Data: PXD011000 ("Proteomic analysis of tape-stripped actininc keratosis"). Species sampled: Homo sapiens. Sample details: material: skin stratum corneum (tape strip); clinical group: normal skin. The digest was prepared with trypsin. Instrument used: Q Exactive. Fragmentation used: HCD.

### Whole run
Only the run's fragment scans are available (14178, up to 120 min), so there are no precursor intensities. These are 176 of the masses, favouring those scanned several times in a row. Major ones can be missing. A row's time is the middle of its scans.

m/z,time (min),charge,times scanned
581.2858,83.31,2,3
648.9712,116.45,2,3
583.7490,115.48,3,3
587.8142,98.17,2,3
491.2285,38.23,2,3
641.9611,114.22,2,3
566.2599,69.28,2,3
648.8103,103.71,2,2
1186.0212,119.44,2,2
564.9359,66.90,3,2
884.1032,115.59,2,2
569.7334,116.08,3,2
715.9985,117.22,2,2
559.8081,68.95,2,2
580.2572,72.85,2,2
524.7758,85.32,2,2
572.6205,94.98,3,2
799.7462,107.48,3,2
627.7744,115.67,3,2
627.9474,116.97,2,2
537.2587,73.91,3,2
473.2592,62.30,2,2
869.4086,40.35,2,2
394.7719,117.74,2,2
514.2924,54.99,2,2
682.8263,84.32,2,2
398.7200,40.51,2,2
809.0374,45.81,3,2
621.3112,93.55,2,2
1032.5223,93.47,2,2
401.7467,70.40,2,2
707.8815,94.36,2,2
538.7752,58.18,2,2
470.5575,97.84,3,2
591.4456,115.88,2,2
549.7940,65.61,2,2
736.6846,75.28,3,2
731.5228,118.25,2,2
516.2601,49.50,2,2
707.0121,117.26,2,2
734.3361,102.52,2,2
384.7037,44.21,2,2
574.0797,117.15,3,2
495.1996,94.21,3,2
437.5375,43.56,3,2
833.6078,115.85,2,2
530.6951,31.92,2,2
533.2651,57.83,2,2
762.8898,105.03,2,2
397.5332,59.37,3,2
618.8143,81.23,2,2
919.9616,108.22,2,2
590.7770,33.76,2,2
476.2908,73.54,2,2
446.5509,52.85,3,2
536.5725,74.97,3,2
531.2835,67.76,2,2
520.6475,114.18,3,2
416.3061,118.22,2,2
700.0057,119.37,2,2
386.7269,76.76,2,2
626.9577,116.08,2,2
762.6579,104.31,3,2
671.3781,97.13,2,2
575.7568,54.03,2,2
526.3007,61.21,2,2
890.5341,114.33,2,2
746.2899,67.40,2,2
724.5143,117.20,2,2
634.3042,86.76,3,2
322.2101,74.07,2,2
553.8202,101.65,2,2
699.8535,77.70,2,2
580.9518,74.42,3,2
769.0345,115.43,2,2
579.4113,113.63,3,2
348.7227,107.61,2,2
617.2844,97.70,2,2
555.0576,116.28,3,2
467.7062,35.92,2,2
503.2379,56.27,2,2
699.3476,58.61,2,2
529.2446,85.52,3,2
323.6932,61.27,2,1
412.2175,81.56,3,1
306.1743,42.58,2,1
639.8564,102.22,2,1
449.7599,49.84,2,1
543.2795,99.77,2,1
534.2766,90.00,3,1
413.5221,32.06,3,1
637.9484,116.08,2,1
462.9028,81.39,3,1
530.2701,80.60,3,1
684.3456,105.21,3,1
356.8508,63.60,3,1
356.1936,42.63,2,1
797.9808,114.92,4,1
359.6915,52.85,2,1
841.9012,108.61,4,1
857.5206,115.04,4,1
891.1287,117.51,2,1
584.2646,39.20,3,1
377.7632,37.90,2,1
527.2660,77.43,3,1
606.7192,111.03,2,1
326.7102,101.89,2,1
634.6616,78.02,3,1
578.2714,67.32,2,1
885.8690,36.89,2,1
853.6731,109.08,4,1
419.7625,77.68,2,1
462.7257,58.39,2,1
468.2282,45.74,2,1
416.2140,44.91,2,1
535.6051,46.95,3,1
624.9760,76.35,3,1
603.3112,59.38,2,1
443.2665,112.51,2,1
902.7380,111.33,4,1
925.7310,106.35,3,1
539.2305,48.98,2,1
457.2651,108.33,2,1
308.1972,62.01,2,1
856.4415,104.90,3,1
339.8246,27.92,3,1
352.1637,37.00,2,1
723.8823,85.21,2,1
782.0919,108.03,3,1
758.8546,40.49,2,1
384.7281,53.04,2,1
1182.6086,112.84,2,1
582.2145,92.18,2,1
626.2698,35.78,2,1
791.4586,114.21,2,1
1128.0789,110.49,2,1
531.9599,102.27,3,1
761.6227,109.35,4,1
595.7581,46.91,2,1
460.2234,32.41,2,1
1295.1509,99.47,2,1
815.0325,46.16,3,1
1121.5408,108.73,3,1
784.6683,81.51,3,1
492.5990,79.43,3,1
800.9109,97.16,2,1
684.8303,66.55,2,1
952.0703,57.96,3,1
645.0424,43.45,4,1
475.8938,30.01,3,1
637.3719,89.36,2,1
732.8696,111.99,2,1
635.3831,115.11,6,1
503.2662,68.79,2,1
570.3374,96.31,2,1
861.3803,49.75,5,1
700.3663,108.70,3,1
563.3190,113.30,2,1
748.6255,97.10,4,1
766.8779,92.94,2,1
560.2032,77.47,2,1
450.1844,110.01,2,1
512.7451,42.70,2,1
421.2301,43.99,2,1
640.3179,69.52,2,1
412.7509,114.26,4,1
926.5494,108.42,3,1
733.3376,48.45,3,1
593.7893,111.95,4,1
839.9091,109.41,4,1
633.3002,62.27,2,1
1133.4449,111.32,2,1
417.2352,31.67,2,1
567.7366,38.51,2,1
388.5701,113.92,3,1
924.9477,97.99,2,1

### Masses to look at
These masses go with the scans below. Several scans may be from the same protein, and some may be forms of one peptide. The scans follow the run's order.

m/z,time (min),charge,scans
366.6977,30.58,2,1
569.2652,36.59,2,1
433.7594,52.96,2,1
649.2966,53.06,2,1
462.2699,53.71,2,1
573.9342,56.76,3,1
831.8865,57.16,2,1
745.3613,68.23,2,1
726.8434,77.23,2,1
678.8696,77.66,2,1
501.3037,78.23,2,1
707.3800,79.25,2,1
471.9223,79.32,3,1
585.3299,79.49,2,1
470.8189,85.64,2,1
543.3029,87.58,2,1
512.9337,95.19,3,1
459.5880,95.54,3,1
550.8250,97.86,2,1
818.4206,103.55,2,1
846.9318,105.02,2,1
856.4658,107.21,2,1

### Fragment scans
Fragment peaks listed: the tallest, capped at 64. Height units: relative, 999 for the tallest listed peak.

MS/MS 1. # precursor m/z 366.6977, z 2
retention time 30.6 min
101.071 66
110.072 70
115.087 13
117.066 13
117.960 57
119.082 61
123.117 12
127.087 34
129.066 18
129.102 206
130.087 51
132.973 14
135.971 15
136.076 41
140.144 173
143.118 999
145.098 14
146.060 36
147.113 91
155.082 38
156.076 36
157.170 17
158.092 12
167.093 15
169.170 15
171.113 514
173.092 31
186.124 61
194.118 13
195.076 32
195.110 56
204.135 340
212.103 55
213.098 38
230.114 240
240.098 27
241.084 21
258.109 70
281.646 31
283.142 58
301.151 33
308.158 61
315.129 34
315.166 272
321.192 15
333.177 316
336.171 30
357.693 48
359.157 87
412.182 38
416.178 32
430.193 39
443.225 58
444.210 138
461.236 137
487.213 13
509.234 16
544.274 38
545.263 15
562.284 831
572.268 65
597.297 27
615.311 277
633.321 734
Top candidate: VATQEGK 99%
Protein: Gamma-glutamylcyclotransferase (GGCT, O75223)
Peak annotations:
* 147.113 = y1
* 204.135 = y2
* 333.177 = y3
* 461.236 = y4
* 562.284 = y5
* 281.646 = y5²⁺
* 633.321 = y6
* 171.113 = b2
* 129.102 = y1-H2O
* 130.087 = y1-NH3
* 186.124 = y2-H2O
* 315.166 = y3-H2O
* 443.225 = y4-H2O
* 444.210 = y4-NH3
* 544.274 = y5-H2O
* 615.311 = y6-H2O
* 308.158 = y6-H2O²⁺
* 143.118 = a2
* 357.693 = precursor-H2O²⁺
* 145.098 = internal-AT-CO
* 155.082 = internal-AT-H2O
* 173.092 = internal-AT
* 212.103 = internal-TQ-H2O
* 230.114 = internal-TQ
* 240.098 = internal-QE-H2O
* 258.109 = internal-QE
* 283.142 = internal-ATQ-H2O
* 301.151 = internal-ATQ
* 315.129 = internal-QEG
* 359.157 = internal-TQE
* 416.178 = internal-TQEG
* 430.193 = internal-ATQE
* 101.071 = Imm-Q

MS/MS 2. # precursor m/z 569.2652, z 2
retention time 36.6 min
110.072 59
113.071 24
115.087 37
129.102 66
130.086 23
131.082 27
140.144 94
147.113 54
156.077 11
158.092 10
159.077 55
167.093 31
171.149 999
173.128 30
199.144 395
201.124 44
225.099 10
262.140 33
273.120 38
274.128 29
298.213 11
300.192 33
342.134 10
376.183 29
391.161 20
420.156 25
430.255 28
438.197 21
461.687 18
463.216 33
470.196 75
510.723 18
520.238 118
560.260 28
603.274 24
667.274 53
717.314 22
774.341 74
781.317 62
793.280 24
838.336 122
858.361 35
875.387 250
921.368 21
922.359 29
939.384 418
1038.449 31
Top candidate: VVTGNM[+15.9949]GSNDK 99%
Protein: Desmoglein-1 (DSG1, Q02413)
Peak annotations:
* 147.113 = y1
* 262.140 = y2
* 376.183 = y3
* 463.216 = y4
* 520.238 = y5
* 667.274 = y6
* 781.317 = y7
* 391.161 = y7²⁺
* 838.336 = y8
* 939.384 = y9
* 470.196 = y9²⁺
* 1038.449 = y10
* 199.144 = b2
* 300.192 = b3
* 129.102 = y1-H2O
* 130.086 = y1-NH3
* 603.274 = y6-CH4SO
* 717.314 = y7-CH4SO
* 774.341 = y8-CH4SO
* 875.387 = y9-CH4SO
* 921.368 = y9-H2O
* 922.359 = y9-NH3
* 438.197 = y9-CH4SO²⁺
* 461.687 = y9-NH3²⁺
* 510.723 = y10-H2O²⁺
* 171.149 = a2
* 560.260 = precursor-H2O²⁺
* 131.082 = internal-TG-CO
* 159.077 = internal-TG
* 173.128 = internal-VT-CO
* 201.124 = internal-VT
* 273.120 = internal-TGN
* 420.156 = internal-TGNM[+15.9949]

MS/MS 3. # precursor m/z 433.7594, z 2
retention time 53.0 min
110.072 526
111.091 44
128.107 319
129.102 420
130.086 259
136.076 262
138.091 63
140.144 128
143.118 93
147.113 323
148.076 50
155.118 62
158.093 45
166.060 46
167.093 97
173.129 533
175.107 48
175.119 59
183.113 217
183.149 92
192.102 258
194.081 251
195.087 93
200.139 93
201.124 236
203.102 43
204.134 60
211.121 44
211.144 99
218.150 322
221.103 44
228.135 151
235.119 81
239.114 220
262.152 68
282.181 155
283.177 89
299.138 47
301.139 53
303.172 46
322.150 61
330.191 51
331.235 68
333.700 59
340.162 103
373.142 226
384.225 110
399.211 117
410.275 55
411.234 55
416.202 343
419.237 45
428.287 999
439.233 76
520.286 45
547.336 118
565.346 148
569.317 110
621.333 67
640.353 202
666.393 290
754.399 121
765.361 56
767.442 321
Top candidate: VTTHPLAK 99%
Protein: Parkinson disease protein 7 (PARK7, Q99497)
Peak annotations:
* 147.113 = y1
* 218.150 = y2
* 331.235 = y3
* 428.287 = y4
* 565.346 = y5
* 283.177 = y5²⁺
* 666.393 = y6
* 333.700 = y6²⁺
* 767.442 = y7
* 384.225 = y7²⁺
* 201.124 = b2
* 439.233 = b4
* 129.102 = y1-H2O
* 130.086 = y1-NH3
* 200.139 = y2-H2O
* 410.275 = y4-H2O
* 183.113 = b2-H2O
* 173.129 = a2
* 411.234 = a4
* 175.107 = internal-TT-CO
* 183.149 = internal-PL-CO
* 203.102 = internal-TT
* 211.121 = internal-TH-CO
* 211.144 = internal-PL
* 221.103 = internal-TH-H2O
* 235.119 = internal-HP
* 239.114 = internal-TH
* 282.181 = internal-PLA
* 322.150 = internal-TTH-H2O
* 340.162 = internal-TTH
* 419.237 = internal-HPLA
* 110.072 = Imm-H

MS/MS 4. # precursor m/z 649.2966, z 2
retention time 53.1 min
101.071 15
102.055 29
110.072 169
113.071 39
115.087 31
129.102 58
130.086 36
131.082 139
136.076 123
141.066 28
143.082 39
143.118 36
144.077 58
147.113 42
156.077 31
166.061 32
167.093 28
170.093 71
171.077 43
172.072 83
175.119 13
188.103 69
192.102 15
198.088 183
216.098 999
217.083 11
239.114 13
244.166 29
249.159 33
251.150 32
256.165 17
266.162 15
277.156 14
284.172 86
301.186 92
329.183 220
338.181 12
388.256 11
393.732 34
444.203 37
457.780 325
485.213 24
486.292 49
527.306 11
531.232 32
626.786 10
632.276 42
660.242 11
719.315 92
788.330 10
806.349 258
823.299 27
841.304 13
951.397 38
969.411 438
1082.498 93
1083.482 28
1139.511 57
Top candidate: [+57.0215]-TGIYSSTSC[+57.0215]HK 90%
Protein: Pro-cathepsin H (CTSH, P09668)
Peak annotations:
* 147.113 = y1
* 284.172 = y2
* 444.203 = y3
* 531.232 = y4
* 632.276 = y5
* 719.315 = y6
* 806.349 = y7
* 969.411 = y8
* 485.213 = y8²⁺
* 1082.498 = y9
* 1139.511 = y10
* 216.098 = b2
* 329.183 = b3
* 129.102 = y1-H2O
* 130.086 = y1-NH3
* 266.162 = y2-H2O
* 788.330 = y7-H2O
* 951.397 = y8-H2O
* 198.088 = b2-H2O
* 131.082 = a1
* 188.103 = a2
* 301.186 = a3
* 249.159 = internal-IY-CO
* 277.156 = internal-IY
* 110.072 = Imm-H
* 136.076 = Imm-Y

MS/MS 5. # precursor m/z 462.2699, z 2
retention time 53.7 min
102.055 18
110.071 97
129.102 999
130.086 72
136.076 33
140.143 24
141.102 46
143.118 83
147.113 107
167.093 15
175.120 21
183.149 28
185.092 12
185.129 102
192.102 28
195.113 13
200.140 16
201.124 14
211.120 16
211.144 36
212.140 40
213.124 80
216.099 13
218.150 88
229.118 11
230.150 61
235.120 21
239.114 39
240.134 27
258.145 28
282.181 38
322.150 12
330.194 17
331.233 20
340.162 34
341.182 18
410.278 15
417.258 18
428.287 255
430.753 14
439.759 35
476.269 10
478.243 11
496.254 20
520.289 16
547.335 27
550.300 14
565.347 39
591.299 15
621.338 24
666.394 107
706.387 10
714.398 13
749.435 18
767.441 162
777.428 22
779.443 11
Against scan 3, the neutral mass is about 57.02 Da heavier. The peaks in common include scan 3's y1, y2, y3, y4, y5, y6 and y7. Moved by the same mass: scan 3's b2 to 258.145, b4 to 496.254.
Top candidate: [+57.0215]-VTTHPLAK 90%
Protein: Parkinson disease protein 7 (PARK7, Q99497)
Peak annotations:
* 147.113 = y1
* 218.150 = y2
* 331.233 = y3
* 428.287 = y4
* 565.347 = y5
* 666.394 = y6
* 767.441 = y7
* 258.145 = b2
* 496.254 = b4
* 706.387 = b6
* 777.428 = b7
* 130.086 = y1-NH3
* 200.140 = y2-H2O
* 201.124 = y2-NH3
* 410.278 = y4-H2O
* 749.435 = y7-H2O
* 240.134 = b2-H2O
* 341.182 = b3-H2O
* 478.243 = b4-H2O
* 129.102 = a1
* 230.150 = a2
* 183.149 = internal-PL-CO
* 185.129 = internal-LA
* 211.120 = internal-TH-CO
* 211.144 = internal-PL
* 235.120 = internal-HP
* 239.114 = internal-TH
* 282.181 = internal-PLA
* 322.150 = internal-TTH-H2O
* 340.162 = internal-TTH
* 110.071 = Imm-H

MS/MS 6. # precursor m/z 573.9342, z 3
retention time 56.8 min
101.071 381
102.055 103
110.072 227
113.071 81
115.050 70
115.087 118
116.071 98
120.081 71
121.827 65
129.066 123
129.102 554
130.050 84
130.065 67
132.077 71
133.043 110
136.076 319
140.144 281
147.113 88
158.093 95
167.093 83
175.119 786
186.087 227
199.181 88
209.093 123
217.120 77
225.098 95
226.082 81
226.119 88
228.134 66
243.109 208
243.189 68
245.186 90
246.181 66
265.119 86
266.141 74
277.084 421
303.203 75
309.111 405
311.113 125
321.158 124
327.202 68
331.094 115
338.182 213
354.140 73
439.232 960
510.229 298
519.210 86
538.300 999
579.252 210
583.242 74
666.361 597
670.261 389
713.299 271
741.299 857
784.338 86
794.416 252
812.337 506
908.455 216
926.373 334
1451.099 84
Top candidate: [+57.0215]-IHSDC[+57.0215]AANQQVTYR 70%
Protein: Desmoglein-1 (DSG1, Q02413), if the peptide is right
Peak annotations:
* 175.119 = y1
* 338.182 = y2
* 439.232 = y3
* 538.300 = y4
* 666.361 = y5
* 794.416 = y6
* 908.455 = y7
* 510.229 = b4
* 670.261 = b5
* 741.299 = b6
* 812.337 = b7
* 926.373 = b8
* 158.093 = y1-NH3
* 321.158 = y2-NH3
* 519.210 = b9-NH3²⁺
* 583.242 = b10-NH3²⁺
* 713.299 = a6
* 784.338 = a7
* 186.087 = internal-AN
* 225.098 = internal-HS
* 228.134 = internal-QV
* 243.109 = internal-NQ
* 265.119 = internal-TY
* 101.071 = Imm-Q
* 110.072 = Imm-H
* 133.043 = Imm-C(cam)
* 136.076 = Imm-Y

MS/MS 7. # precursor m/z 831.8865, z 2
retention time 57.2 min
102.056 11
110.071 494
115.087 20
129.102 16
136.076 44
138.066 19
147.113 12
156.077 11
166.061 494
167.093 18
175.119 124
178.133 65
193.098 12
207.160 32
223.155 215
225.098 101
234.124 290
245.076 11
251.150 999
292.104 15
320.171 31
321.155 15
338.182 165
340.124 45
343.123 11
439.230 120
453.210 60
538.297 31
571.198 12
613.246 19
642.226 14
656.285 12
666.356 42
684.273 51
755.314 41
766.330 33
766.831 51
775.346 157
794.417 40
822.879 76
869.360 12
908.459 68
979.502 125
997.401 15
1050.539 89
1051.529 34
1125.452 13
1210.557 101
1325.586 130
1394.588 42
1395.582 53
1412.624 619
Top candidate: IHSDC[+57.0215]AANQQVTYR 99%
Protein: Desmoglein-1 (DSG1, Q02413)
Peak annotations:
* 175.119 = y1
* 439.230 = y3
* 538.297 = y4
* 666.356 = y5
* 794.417 = y6
* 908.459 = y7
* 979.502 = y8
* 1050.539 = y9
* 1210.557 = y10
* 1412.624 = y12
* 775.346 = y13²⁺
* 251.150 = b2
* 338.182 = b3
* 453.210 = b4
* 613.246 = b5
* 684.273 = b6
* 755.314 = b7
* 869.360 = b8
* 1325.586 = b12
* 321.155 = y2-NH3
* 1395.582 = y12-NH3
* 766.330 = y13-H2O²⁺
* 766.831 = y13-NH3²⁺
* 320.171 = b3-H2O
* 223.155 = a2
* 656.285 = a6
* 822.879 = precursor-H2O²⁺
* 225.098 = internal-HS
* 340.124 = internal-HSD
* 110.071 = Imm-H
* 136.076 = Imm-Y

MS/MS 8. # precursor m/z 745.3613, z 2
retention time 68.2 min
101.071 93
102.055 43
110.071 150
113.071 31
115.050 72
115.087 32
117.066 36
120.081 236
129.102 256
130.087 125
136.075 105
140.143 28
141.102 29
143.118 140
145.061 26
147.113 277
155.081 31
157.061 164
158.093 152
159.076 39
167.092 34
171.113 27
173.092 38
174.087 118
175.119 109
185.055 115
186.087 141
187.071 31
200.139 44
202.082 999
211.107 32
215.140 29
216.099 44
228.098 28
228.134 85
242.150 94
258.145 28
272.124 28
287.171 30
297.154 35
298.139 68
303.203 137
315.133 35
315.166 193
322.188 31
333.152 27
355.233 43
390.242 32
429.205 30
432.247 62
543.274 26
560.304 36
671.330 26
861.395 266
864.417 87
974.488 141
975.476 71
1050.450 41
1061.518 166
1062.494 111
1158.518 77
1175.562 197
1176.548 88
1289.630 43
Top candidate: SNLNSLD[+57.0215]EQEGVK 40% or SNLNSLDE[+57.0215]QEGVK 35%
Protein: Gamma-glutamylcyclotransferase (GGCT, O75223), if the peptide is right
Peak annotations, taking the likeliest candidate:
* 147.113 = y1
* 303.203 = y3
* 432.247 = y4
* 560.304 = y5
* 861.395 = y7
* 974.488 = y8
* 1061.518 = y9
* 1175.562 = y10
* 202.082 = b2
* 315.166 = b3
* 429.205 = b4
* 129.102 = y1-H2O
* 130.087 = y1-NH3
* 543.274 = y5-NH3
* 671.330 = y6-H2O
* 1158.518 = y10-NH3
* 185.055 = b2-NH3
* 297.154 = b3-H2O
* 298.139 = b3-NH3
* 174.087 = a2
* 287.171 = a3
* 159.076 = internal-EG-CO
* 187.071 = internal-EG
* 200.139 = internal-NL-CO
* 228.134 = internal-NL
* 315.133 = internal-QEG
* 101.071 = Imm-Q
* 102.055 = Imm-E

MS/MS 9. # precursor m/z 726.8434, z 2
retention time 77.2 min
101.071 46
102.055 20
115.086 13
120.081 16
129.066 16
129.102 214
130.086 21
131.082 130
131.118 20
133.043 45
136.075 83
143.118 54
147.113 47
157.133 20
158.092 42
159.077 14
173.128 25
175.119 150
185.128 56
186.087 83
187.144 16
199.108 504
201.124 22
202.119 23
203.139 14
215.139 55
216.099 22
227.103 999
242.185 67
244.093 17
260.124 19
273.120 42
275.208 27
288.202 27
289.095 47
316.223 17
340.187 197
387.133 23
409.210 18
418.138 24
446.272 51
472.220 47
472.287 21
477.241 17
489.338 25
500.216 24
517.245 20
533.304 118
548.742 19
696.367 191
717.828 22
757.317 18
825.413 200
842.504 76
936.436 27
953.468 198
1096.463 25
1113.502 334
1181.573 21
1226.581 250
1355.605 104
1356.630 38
Top candidate: PEIC[+57.0215]QEYSGTLR 99%
Protein: Desmoglein-1 (DSG1, Q02413)
Peak annotations:
* 175.119 = y1
* 288.202 = y2
* 446.272 = y4
* 533.304 = y5
* 696.367 = y6
* 825.413 = y7
* 953.468 = y8
* 477.241 = y8²⁺
* 1113.502 = y9
* 1226.581 = y10
* 227.103 = b2
* 340.187 = b3
* 500.216 = b4
* 757.317 = b6
* 158.092 = y1-NH3
* 936.436 = y8-NH3
* 1096.463 = y9-NH3
* 548.742 = y9-NH3²⁺
* 199.108 = a2
* 472.220 = a4
* 131.082 = internal-GT-CO
* 159.077 = internal-GT
* 187.144 = internal-TL-CO
* 215.139 = internal-TL
* 289.095 = internal-C[+57.0215]Q
* 418.138 = internal-C[+57.0215]QE
* 101.071 = Imm-Q
* 102.055 = Imm-E
* 133.043 = Imm-C(cam)
* 136.075 = Imm-Y

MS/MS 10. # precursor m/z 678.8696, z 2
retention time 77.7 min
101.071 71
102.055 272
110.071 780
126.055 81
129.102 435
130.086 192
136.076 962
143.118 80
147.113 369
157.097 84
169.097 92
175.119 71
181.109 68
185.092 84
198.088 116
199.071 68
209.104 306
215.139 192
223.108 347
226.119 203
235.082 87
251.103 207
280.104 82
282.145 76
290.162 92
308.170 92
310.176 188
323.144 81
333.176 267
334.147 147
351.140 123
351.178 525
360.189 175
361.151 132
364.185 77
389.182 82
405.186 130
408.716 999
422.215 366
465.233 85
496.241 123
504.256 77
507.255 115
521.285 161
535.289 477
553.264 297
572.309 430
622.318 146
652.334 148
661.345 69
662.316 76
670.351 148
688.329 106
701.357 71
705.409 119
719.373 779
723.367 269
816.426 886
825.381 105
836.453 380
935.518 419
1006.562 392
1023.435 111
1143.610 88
Top candidate: VNHAVLAVGYGEK 99%
Protein: Pro-cathepsin H (CTSH, P09668)
Peak annotations:
* 147.113 = y1
* 333.176 = y3
* 496.241 = y4
* 553.264 = y5
* 652.334 = y6
* 723.367 = y7
* 836.453 = y8
* 935.518 = y9
* 1006.562 = y10
* 1143.610 = y11
* 572.309 = y11²⁺
* 351.178 = b3
* 422.215 = b4
* 521.285 = b5
* 705.409 = b7
* 129.102 = y1-H2O
* 130.086 = y1-NH3
* 334.147 = b3-NH3
* 405.186 = b4-NH3
* 504.256 = b5-NH3
* 670.351 = precursor-NH3²⁺
* 157.097 = internal-VG
* 181.109 = internal-HA-CO
* 209.104 = internal-HA
* 308.170 = internal-HAV
* 323.144 = internal-NHA
* 102.055 = Imm-E
* 110.071 = Imm-H
* 136.076 = Imm-Y

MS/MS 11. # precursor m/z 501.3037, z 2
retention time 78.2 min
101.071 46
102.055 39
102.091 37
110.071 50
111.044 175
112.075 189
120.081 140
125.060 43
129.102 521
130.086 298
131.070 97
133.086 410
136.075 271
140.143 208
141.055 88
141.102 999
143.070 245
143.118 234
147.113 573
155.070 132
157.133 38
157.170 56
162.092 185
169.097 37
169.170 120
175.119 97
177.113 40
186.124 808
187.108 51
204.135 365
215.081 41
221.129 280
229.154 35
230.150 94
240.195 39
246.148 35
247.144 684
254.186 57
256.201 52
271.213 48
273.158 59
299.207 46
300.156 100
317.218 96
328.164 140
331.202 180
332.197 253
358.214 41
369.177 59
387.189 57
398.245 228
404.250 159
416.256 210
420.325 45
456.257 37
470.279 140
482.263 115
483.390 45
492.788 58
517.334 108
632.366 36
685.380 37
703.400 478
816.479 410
Top candidate: [+57.0215]-KLADISLGK 85% or K[+57.0215]LADISLGK 5%
Protein: Desmoglein-1 (DSG1, Q02413)
Peak annotations, taking the likeliest candidate:
* 147.113 = y1
* 204.135 = y2
* 317.218 = y3
* 404.250 = y4
* 517.334 = y5
* 632.366 = y6
* 703.400 = y7
* 816.479 = y8
* 186.124 = b1
* 299.207 = b2
* 685.380 = b6
* 129.102 = y1-H2O
* 130.086 = y1-NH3
* 187.108 = y2-NH3
* 271.213 = a2
* 492.788 = precursor-NH3²⁺
* 300.156 = internal-LAD
* 387.189 = internal-ADIS

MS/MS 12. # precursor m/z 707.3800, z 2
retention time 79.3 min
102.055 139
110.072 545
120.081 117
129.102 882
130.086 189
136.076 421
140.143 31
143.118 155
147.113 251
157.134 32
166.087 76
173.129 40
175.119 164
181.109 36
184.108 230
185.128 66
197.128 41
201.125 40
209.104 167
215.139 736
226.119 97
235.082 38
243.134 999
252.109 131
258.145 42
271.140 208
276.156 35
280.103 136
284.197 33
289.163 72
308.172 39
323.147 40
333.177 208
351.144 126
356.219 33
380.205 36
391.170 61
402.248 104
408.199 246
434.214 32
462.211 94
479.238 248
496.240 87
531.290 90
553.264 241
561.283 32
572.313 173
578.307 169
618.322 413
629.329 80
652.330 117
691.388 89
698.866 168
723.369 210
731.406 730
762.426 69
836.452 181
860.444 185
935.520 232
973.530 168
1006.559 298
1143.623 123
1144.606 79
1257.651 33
Compared with scan 10, this peptide measures about 57.02 Da heavier. The peaks in common include that scan's y5, y6, y7, y8, y9, y10, y11 and y11²⁺. Shifted by that mass: scan 10's b3 to 408.199, b4 to 479.238, b5 to 578.307, b7 to 762.426.
Top candidate: [+57.0215]-VNHAVLAVGYGEK 80%
Protein: Pro-cathepsin H (CTSH, P09668), if the peptide is right
Peak annotations:
* 147.113 = y1
* 276.156 = y2
* 333.177 = y3
* 496.240 = y4
* 553.264 = y5
* 652.330 = y6
* 723.369 = y7
* 836.452 = y8
* 935.520 = y9
* 1006.559 = y10
* 1143.623 = y11
* 572.313 = y11²⁺
* 1257.651 = y12
* 629.329 = y12²⁺
* 271.140 = b2
* 408.199 = b3
* 479.238 = b4
* 578.307 = b5
* 691.388 = b6
* 762.426 = b7
* 130.086 = y1-NH3
* 258.145 = y2-H2O
* 391.170 = b3-NH3
* 462.211 = b4-NH3
* 561.283 = b5-NH3
* 129.102 = a1
* 380.205 = a3
* 698.866 = precursor-NH3²⁺
* 157.134 = internal-LA-CO
* 181.109 = internal-HA-CO
* 185.128 = internal-LA
* 209.104 = internal-HA
* 252.109 = internal-NH
* 284.197 = internal-AVL
* 308.172 = internal-HAV
* 323.147 = internal-NHA
* 102.055 = Imm-E
* 110.072 = Imm-H
* 136.076 = Imm-Y

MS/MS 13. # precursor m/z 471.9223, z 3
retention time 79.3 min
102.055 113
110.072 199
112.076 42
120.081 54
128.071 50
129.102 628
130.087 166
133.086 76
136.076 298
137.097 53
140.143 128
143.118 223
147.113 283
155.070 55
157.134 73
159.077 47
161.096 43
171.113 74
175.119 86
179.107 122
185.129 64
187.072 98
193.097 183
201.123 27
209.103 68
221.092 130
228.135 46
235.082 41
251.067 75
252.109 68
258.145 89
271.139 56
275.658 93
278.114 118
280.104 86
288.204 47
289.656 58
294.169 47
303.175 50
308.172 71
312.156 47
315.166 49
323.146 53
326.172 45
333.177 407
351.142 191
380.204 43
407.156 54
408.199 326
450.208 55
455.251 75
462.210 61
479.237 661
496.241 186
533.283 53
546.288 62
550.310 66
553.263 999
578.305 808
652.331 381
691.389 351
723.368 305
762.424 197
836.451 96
Compared with scan 10, this peptide measures about 57.02 Da heavier. Shared peaks include that scan's y1, y3, y4, y5, y6, y7 and y8. Moved by the same mass: scan 10's b3 to 408.199, b4 to 479.237, b5 to 578.305, b7 to 762.424.
Top candidate: [+57.0215]-VNHAVLAVGYGEK 65% or VNH[+57.0215]AVLAVGYGEK 5%
Protein: Pro-cathepsin H (CTSH, P09668), if the peptide is right
Peak annotations, taking the likeliest candidate:
* 147.113 = y1
* 333.177 = y3
* 496.241 = y4
* 553.263 = y5
* 652.331 = y6
* 723.368 = y7
* 836.451 = y8
* 271.139 = b2
* 408.199 = b3
* 479.237 = b4
* 578.305 = b5
* 289.656 = b5²⁺
* 691.389 = b6
* 762.424 = b7
* 130.087 = y1-NH3
* 258.145 = y2-H2O
* 315.166 = y3-H2O
* 462.210 = b4-NH3
* 129.102 = a1
* 380.204 = a3
* 550.310 = a5
* 143.118 = internal-AV-CO
* 157.134 = internal-LA-CO
* 159.077 = internal-GE-CO
* 171.113 = internal-AV
* 185.129 = internal-LA
* 187.072 = internal-GE
* 193.097 = internal-GY-CO
* 209.103 = internal-HA
* 221.092 = internal-GY
* 228.135 = internal-AVG
* 252.109 = internal-NH
* 278.114 = internal-GYG
* 308.172 = internal-HAV
* 323.146 = internal-NHA
* 407.156 = internal-GYGE
* 102.055 = Imm-E
* 110.072 = Imm-H
* 136.076 = Imm-Y

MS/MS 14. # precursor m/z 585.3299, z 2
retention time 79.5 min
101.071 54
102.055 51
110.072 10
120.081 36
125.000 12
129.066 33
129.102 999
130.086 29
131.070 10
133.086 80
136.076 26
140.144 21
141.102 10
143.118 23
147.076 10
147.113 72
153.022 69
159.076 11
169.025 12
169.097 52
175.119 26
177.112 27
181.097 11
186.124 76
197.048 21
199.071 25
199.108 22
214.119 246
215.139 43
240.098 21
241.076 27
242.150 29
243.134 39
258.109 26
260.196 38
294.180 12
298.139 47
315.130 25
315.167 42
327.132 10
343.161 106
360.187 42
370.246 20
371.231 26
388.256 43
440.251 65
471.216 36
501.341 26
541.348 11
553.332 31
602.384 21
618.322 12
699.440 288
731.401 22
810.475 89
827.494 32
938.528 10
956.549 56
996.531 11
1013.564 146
Top candidate: [+57.0215]-VGEQPTLQLK 85%
Protein: Interleukin-36 gamma (IL36G, Q9NZH8)
Peak annotations:
* 147.113 = y1
* 260.196 = y2
* 388.256 = y3
* 501.341 = y4
* 602.384 = y5
* 699.440 = y6
* 827.494 = y7
* 956.549 = y8
* 1013.564 = y9
* 214.119 = b2
* 343.161 = b3
* 471.216 = b4
* 130.086 = y1-NH3
* 370.246 = y3-H2O
* 371.231 = y3-NH3
* 810.475 = y7-NH3
* 938.528 = y8-H2O
* 996.531 = y9-NH3
* 129.102 = a1
* 186.124 = a2
* 315.167 = a3
* 181.097 = internal-PT-H2O
* 199.108 = internal-PT
* 215.139 = internal-TL
* 240.098 = internal-EQ-H2O
* 242.150 = internal-LQ
* 258.109 = internal-EQ
* 315.130 = internal-GEQ
* 440.251 = internal-QPTL
* 553.332 = internal-PTLQL
* 101.071 = Imm-Q
* 102.055 = Imm-E

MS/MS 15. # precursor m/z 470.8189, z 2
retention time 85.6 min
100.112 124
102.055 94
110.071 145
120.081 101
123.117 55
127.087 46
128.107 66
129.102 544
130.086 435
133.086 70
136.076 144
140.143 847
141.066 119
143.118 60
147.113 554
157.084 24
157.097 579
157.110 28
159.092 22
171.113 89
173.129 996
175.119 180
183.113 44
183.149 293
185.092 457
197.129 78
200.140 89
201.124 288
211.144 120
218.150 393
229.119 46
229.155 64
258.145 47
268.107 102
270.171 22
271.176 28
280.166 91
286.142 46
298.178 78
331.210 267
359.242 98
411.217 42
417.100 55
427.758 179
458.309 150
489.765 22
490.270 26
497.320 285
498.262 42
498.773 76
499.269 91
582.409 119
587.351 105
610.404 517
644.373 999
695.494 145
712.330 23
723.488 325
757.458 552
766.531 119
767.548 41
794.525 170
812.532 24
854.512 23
Top candidate: [+57.0215]-RALVILAK 25% or GIIRGLLAK 5%
Protein: Parkinson disease protein 7 (PARK7, Q99497), if the peptide is right
Peak annotations, taking the likeliest candidate:
* 147.113 = y1
* 218.150 = y2
* 497.320 = b4
* 610.404 = b5
* 723.488 = b6
* 794.525 = b7
* 129.102 = y1-H2O
* 130.086 = y1-NH3
* 200.140 = y2-H2O
* 201.124 = y2-NH3
* 582.409 = a5
* 695.494 = a6
* 766.531 = a7

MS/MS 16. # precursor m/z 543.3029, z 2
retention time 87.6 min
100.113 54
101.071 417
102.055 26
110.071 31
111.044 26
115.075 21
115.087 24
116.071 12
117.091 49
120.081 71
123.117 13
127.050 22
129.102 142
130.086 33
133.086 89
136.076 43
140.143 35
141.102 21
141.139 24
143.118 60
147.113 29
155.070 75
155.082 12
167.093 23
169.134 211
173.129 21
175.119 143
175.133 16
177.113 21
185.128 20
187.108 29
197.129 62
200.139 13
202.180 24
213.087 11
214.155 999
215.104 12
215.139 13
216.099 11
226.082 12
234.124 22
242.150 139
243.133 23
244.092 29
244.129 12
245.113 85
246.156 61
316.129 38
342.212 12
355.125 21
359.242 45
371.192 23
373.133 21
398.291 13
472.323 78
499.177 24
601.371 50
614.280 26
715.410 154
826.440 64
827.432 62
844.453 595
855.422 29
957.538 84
Top candidate: [+57.0215]-AIENELLAR 80%
Protein: Glutathione synthetase (GSS, P48637), if the peptide is right
Peak annotations:
* 175.119 = y1
* 246.156 = y2
* 359.242 = y3
* 472.323 = y4
* 601.371 = y5
* 715.410 = y6
* 844.453 = y7
* 957.538 = y8
* 242.150 = b2
* 371.192 = b3
* 614.280 = b5
* 342.212 = y3-NH3
* 826.440 = y7-H2O
* 827.432 = y7-NH3
* 101.071 = a1
* 214.155 = a2
* 185.128 = internal-LA
* 215.139 = internal-IE-CO
* 216.099 = internal-EN-CO
* 226.082 = internal-EN-H2O
* 243.133 = internal-IE
* 244.092 = internal-EN
* 355.125 = internal-ENE-H2O
* 373.133 = internal-ENE
* 102.055 = Imm-E

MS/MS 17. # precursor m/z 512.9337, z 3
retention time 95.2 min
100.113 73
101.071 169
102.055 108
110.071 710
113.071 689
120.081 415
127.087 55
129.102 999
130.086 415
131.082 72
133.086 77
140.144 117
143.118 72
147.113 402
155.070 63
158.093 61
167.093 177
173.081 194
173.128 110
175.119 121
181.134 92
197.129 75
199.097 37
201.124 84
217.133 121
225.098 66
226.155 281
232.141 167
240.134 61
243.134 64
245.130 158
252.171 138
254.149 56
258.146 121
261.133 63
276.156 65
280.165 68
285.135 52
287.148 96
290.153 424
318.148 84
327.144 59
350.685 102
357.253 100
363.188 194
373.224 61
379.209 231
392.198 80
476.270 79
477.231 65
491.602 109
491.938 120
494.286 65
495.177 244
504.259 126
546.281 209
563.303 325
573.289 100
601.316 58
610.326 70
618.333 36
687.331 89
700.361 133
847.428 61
Top candidate: [+57.0215]-M[+15.9949]IKPFFHSLSEK 65%
Protein: Thioredoxin (TXN, P10599), if the peptide is right
Peak annotations:
* 147.113 = y1
* 276.156 = y2
* 363.188 = y3
* 476.270 = y4
* 563.303 = y5
* 700.361 = y6
* 350.685 = y6²⁺
* 847.428 = y7
* 546.281 = y9²⁺
* 610.326 = y10²⁺
* 318.148 = b2
* 129.102 = y1-H2O
* 130.086 = y1-NH3
* 258.146 = y2-H2O
* 601.316 = y10-H2O²⁺
* 254.149 = b2-CH4SO
* 687.331 = b11-NH3²⁺
* 290.153 = a2
* 491.602 = precursor-CH4SO³⁺
* 373.224 = internal-KPF
* 392.198 = internal-PFF
* 102.055 = Imm-E
* 110.071 = Imm-H
* 120.081 = Imm-F
* 491.938 = precursor-CH4SO³⁺ iso1

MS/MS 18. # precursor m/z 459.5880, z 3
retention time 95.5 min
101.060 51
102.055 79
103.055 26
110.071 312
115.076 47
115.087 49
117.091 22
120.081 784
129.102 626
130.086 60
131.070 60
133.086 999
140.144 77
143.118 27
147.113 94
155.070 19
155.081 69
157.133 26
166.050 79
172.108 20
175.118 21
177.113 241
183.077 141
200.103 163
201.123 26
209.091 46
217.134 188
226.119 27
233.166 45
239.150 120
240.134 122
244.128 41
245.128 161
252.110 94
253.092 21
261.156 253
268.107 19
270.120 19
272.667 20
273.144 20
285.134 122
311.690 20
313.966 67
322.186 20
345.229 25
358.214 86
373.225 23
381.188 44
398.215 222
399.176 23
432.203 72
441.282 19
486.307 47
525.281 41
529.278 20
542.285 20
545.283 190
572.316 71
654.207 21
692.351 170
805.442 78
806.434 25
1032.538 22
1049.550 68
Top candidate: AQKPFLFFHNK 99%
Protein: Isoform 2 of Interleukin-36 beta (IL36B, Q9NZH7-2)
Peak annotations:
* 147.113 = y1
* 261.156 = y2
* 398.215 = y3
* 545.283 = y4
* 273.144 = y4²⁺
* 692.351 = y5
* 805.442 = y6
* 1049.550 = y8
* 525.281 = y8²⁺
* 200.103 = b2
* 572.316 = b5
* 129.102 = y1-H2O
* 130.086 = y1-NH3
* 244.128 = y2-NH3
* 381.188 = y3-NH3
* 1032.538 = y8-NH3
* 183.077 = b2-NH3
* 172.108 = a2
* 217.134 = internal-PF-CO
* 245.128 = internal-PF
* 252.110 = internal-HN
* 285.134 = internal-FH
* 358.214 = internal-PFL
* 373.225 = internal-KPF
* 399.176 = internal-FHN
* 432.203 = internal-FFH
* 486.307 = internal-KPFL
* 110.071 = Imm-H
* 120.081 = Imm-F

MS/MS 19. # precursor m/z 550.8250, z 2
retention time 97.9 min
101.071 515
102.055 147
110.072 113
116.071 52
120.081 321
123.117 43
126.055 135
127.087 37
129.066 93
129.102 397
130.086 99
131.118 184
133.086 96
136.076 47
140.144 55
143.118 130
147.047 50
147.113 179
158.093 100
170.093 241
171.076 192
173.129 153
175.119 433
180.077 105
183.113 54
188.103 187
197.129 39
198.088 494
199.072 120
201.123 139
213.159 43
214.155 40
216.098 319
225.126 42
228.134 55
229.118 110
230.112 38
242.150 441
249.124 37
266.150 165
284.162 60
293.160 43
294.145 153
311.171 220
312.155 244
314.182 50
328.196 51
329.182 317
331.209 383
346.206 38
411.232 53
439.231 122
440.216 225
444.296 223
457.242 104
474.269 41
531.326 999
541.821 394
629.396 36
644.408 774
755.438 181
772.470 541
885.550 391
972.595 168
Top candidate: QSLQLSIGVR 99%
Protein: Desmoglein-1 (DSG1, Q02413)
Peak annotations:
* 175.119 = y1
* 331.209 = y3
* 444.296 = y4
* 531.326 = y5
* 644.408 = y6
* 772.470 = y7
* 885.550 = y8
* 972.595 = y9
* 216.098 = b2
* 329.182 = b3
* 457.242 = b4
* 158.093 = y1-NH3
* 314.182 = y3-NH3
* 755.438 = y7-NH3
* 198.088 = b2-H2O
* 199.072 = b2-NH3
* 311.171 = b3-H2O
* 312.155 = b3-NH3
* 439.231 = b4-H2O
* 440.216 = b4-NH3
* 101.071 = a1
* 188.103 = a2
* 541.821 = precursor-H2O²⁺
* 173.129 = internal-SL-CO
* 183.113 = internal-SL-H2O
* 201.123 = internal-SL
* 214.155 = internal-LQ-CO
* 242.150 = internal-LQ

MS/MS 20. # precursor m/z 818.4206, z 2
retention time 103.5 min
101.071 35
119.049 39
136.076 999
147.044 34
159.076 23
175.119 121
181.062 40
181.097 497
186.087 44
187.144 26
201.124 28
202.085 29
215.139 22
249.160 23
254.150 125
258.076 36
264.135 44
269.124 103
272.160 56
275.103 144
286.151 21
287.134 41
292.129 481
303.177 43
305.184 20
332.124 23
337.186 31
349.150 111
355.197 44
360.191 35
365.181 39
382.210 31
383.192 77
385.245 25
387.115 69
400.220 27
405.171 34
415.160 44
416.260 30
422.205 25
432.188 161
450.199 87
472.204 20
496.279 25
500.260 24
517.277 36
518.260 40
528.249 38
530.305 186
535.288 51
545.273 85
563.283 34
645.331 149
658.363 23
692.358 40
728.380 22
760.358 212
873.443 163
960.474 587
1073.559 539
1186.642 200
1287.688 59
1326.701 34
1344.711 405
Top candidate: YQGTILSIDDNLQR 99%
Protein: Desmoglein-1 (DSG1, Q02413)
Peak annotations:
* 175.119 = y1
* 303.177 = y2
* 416.260 = y3
* 530.305 = y4
* 645.331 = y5
* 760.358 = y6
* 873.443 = y7
* 960.474 = y8
* 1073.559 = y9
* 1186.642 = y10
* 1287.688 = y11
* 1344.711 = y12
* 292.129 = b2
* 349.150 = b3
* 450.199 = b4
* 563.283 = b5
* 286.151 = y2-NH3
* 1326.701 = y12-H2O
* 728.380 = y13-NH3²⁺
* 275.103 = b2-NH3
* 332.124 = b3-NH3
* 432.188 = b4-H2O
* 545.273 = b5-H2O
* 264.135 = a2
* 422.205 = a4
* 535.288 = a5
* 159.076 = internal-GT
* 186.087 = internal-QG
* 187.144 = internal-TI-CO
* 201.124 = internal-LS
* 215.139 = internal-TI
* 254.150 = internal-GTI-H2O
* 269.124 = internal-QGT-H2O
* 272.160 = internal-GTI
* 287.134 = internal-QGT
* 385.245 = internal-GTIL
* 400.220 = internal-QGTI
* 101.071 = Imm-Q
* 136.076 = Imm-Y

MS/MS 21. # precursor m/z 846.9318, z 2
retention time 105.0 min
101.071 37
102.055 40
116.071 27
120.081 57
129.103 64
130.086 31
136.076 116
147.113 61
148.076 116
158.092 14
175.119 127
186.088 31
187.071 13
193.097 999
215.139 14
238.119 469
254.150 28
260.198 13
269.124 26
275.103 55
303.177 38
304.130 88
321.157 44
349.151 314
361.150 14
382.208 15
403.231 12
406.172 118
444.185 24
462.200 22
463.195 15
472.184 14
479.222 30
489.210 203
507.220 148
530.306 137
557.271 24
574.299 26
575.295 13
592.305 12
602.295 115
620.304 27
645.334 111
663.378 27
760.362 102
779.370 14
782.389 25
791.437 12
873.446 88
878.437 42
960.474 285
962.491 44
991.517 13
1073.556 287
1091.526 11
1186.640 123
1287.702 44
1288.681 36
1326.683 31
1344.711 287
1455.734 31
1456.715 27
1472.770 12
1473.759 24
Compared with scan 20, this peptide measures about 57.02 Da heavier. Shared peaks include scan 20's y5, y6, y7, y8, y9, y10, y11 and y12. Moved by the same mass: scan 20's b2 to 349.151, b3 to 406.172, b4 to 507.220, b5 to 620.304.
Top candidate: [+57.0215]-YQGTILSIDDNLQR 90%
Protein: Desmoglein-1 (DSG1, Q02413)
Peak annotations:
* 175.119 = y1
* 303.177 = y2
* 530.306 = y4
* 645.334 = y5
* 760.362 = y6
* 873.446 = y7
* 960.474 = y8
* 1073.556 = y9
* 1186.640 = y10
* 1287.702 = y11
* 1344.711 = y12
* 1472.770 = y13
* 349.151 = b2
* 406.172 = b3
* 507.220 = b4
* 620.304 = b5
* 158.092 = y1-NH3
* 1455.734 = y13-NH3
* 489.210 = b4-H2O
* 602.295 = b5-H2O
* 193.097 = a1
* 321.157 = a2
* 479.222 = a4
* 186.088 = internal-QG
* 215.139 = internal-TI
* 101.071 = Imm-Q
* 136.076 = Imm-Y

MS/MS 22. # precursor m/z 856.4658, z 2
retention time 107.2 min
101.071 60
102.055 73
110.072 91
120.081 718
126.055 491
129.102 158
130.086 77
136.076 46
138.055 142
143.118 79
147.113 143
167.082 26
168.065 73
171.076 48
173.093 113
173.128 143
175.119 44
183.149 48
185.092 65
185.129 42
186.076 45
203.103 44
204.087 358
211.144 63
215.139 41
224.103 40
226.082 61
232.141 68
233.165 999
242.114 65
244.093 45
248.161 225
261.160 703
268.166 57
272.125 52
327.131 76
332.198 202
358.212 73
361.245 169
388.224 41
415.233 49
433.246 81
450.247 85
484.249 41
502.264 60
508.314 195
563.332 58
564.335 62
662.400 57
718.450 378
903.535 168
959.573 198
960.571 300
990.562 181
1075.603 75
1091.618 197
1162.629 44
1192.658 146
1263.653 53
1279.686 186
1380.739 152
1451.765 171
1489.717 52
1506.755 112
Top candidate: FIATSTTSGQPIFLTK 99%
Protein: Isoform 2 of Interleukin-36 beta (IL36B, Q9NZH7-2)
Peak annotations:
* 147.113 = y1
* 248.161 = y2
* 361.245 = y3
* 508.314 = y4
* 718.450 = y6
* 903.535 = y8
* 990.562 = y9
* 1091.618 = y10
* 1192.658 = y11
* 1279.686 = y12
* 1380.739 = y13
* 1451.765 = y14
* 261.160 = b2
* 332.198 = b3
* 433.246 = b4
* 129.102 = y1-H2O
* 130.086 = y1-NH3
* 415.233 = b4-H2O
* 502.264 = b5-H2O
* 233.165 = a2
* 173.093 = internal-AT
* 183.149 = internal-PI-CO
* 185.092 = internal-TT-H2O
* 185.129 = internal-IA
* 203.103 = internal-TT
* 211.144 = internal-PI
* 215.139 = internal-LT
* 358.212 = internal-PIF
* 101.071 = Imm-Q
* 120.081 = Imm-F

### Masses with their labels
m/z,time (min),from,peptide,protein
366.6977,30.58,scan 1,VATQEGK,GGCT
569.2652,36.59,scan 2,VVTGNM[+15.9949]GSNDK,DSG1
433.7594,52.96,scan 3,VTTHPLAK,PARK7
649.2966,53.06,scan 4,[+57.0215]-TGIYSSTSC[+57.0215]HK,CTSH
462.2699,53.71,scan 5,[+57.0215]-VTTHPLAK,PARK7
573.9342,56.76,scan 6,[+57.0215]-IHSDC[+57.0215]AANQQVTYR (uncertain),"DSG1, if the peptide is right"
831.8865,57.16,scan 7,IHSDC[+57.0215]AANQQVTYR,DSG1
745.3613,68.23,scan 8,SNLNSLD[+57.0215]EQEGVK (only a guess),"GGCT, if the peptide is right"
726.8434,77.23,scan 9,PEIC[+57.0215]QEYSGTLR,DSG1
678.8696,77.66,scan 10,VNHAVLAVGYGEK,CTSH
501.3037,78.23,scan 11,[+57.0215]-KLADISLGK (site uncertain),DSG1
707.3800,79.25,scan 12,[+57.0215]-VNHAVLAVGYGEK (uncertain),"CTSH, if the peptide is right"
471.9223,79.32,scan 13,[+57.0215]-VNHAVLAVGYGEK (uncertain),"CTSH, if the peptide is right"
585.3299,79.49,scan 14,[+57.0215]-VGEQPTLQLK,IL36G
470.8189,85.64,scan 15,[+57.0215]-RALVILAK (only a guess),"PARK7, if the peptide is right"
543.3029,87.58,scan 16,[+57.0215]-AIENELLAR (uncertain),"GSS, if the peptide is right"
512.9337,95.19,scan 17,[+57.0215]-M[+15.9949]IKPFFHSLSEK (uncertain),"TXN, if the peptide is right"
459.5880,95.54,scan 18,AQKPFLFFHNK,IL36B
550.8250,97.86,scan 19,QSLQLSIGVR,DSG1
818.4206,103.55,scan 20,YQGTILSIDDNLQR,DSG1
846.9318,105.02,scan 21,[+57.0215]-YQGTILSIDDNLQR,DSG1
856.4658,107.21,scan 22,FIATSTTSGQPIFLTK,IL36B

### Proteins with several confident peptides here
- Scans 2, 7, 9, 11, 19, 20 and 21: 6 peptides of Desmoglein-1 (DSG1, Q02413). These scans cover residues 73-86, 343-352, 393-403, 460-473, 666-677 and 757-765 of its 1049 residues. Scan 6 may belong here too.
- Scans 4 and 10: 2 peptides of Pro-cathepsin H (CTSH, P09668). These scans cover residues 264-274 and 279-291 of its 335 residues. Scans 12 and 13 may belong here too.
- Scans 18 and 22: 2 peptides of Isoform 2 of Interleukin-36 beta (IL36B, Q9NZH7-2). These scans cover residues 100-110 and 126-141 of its 157 residues.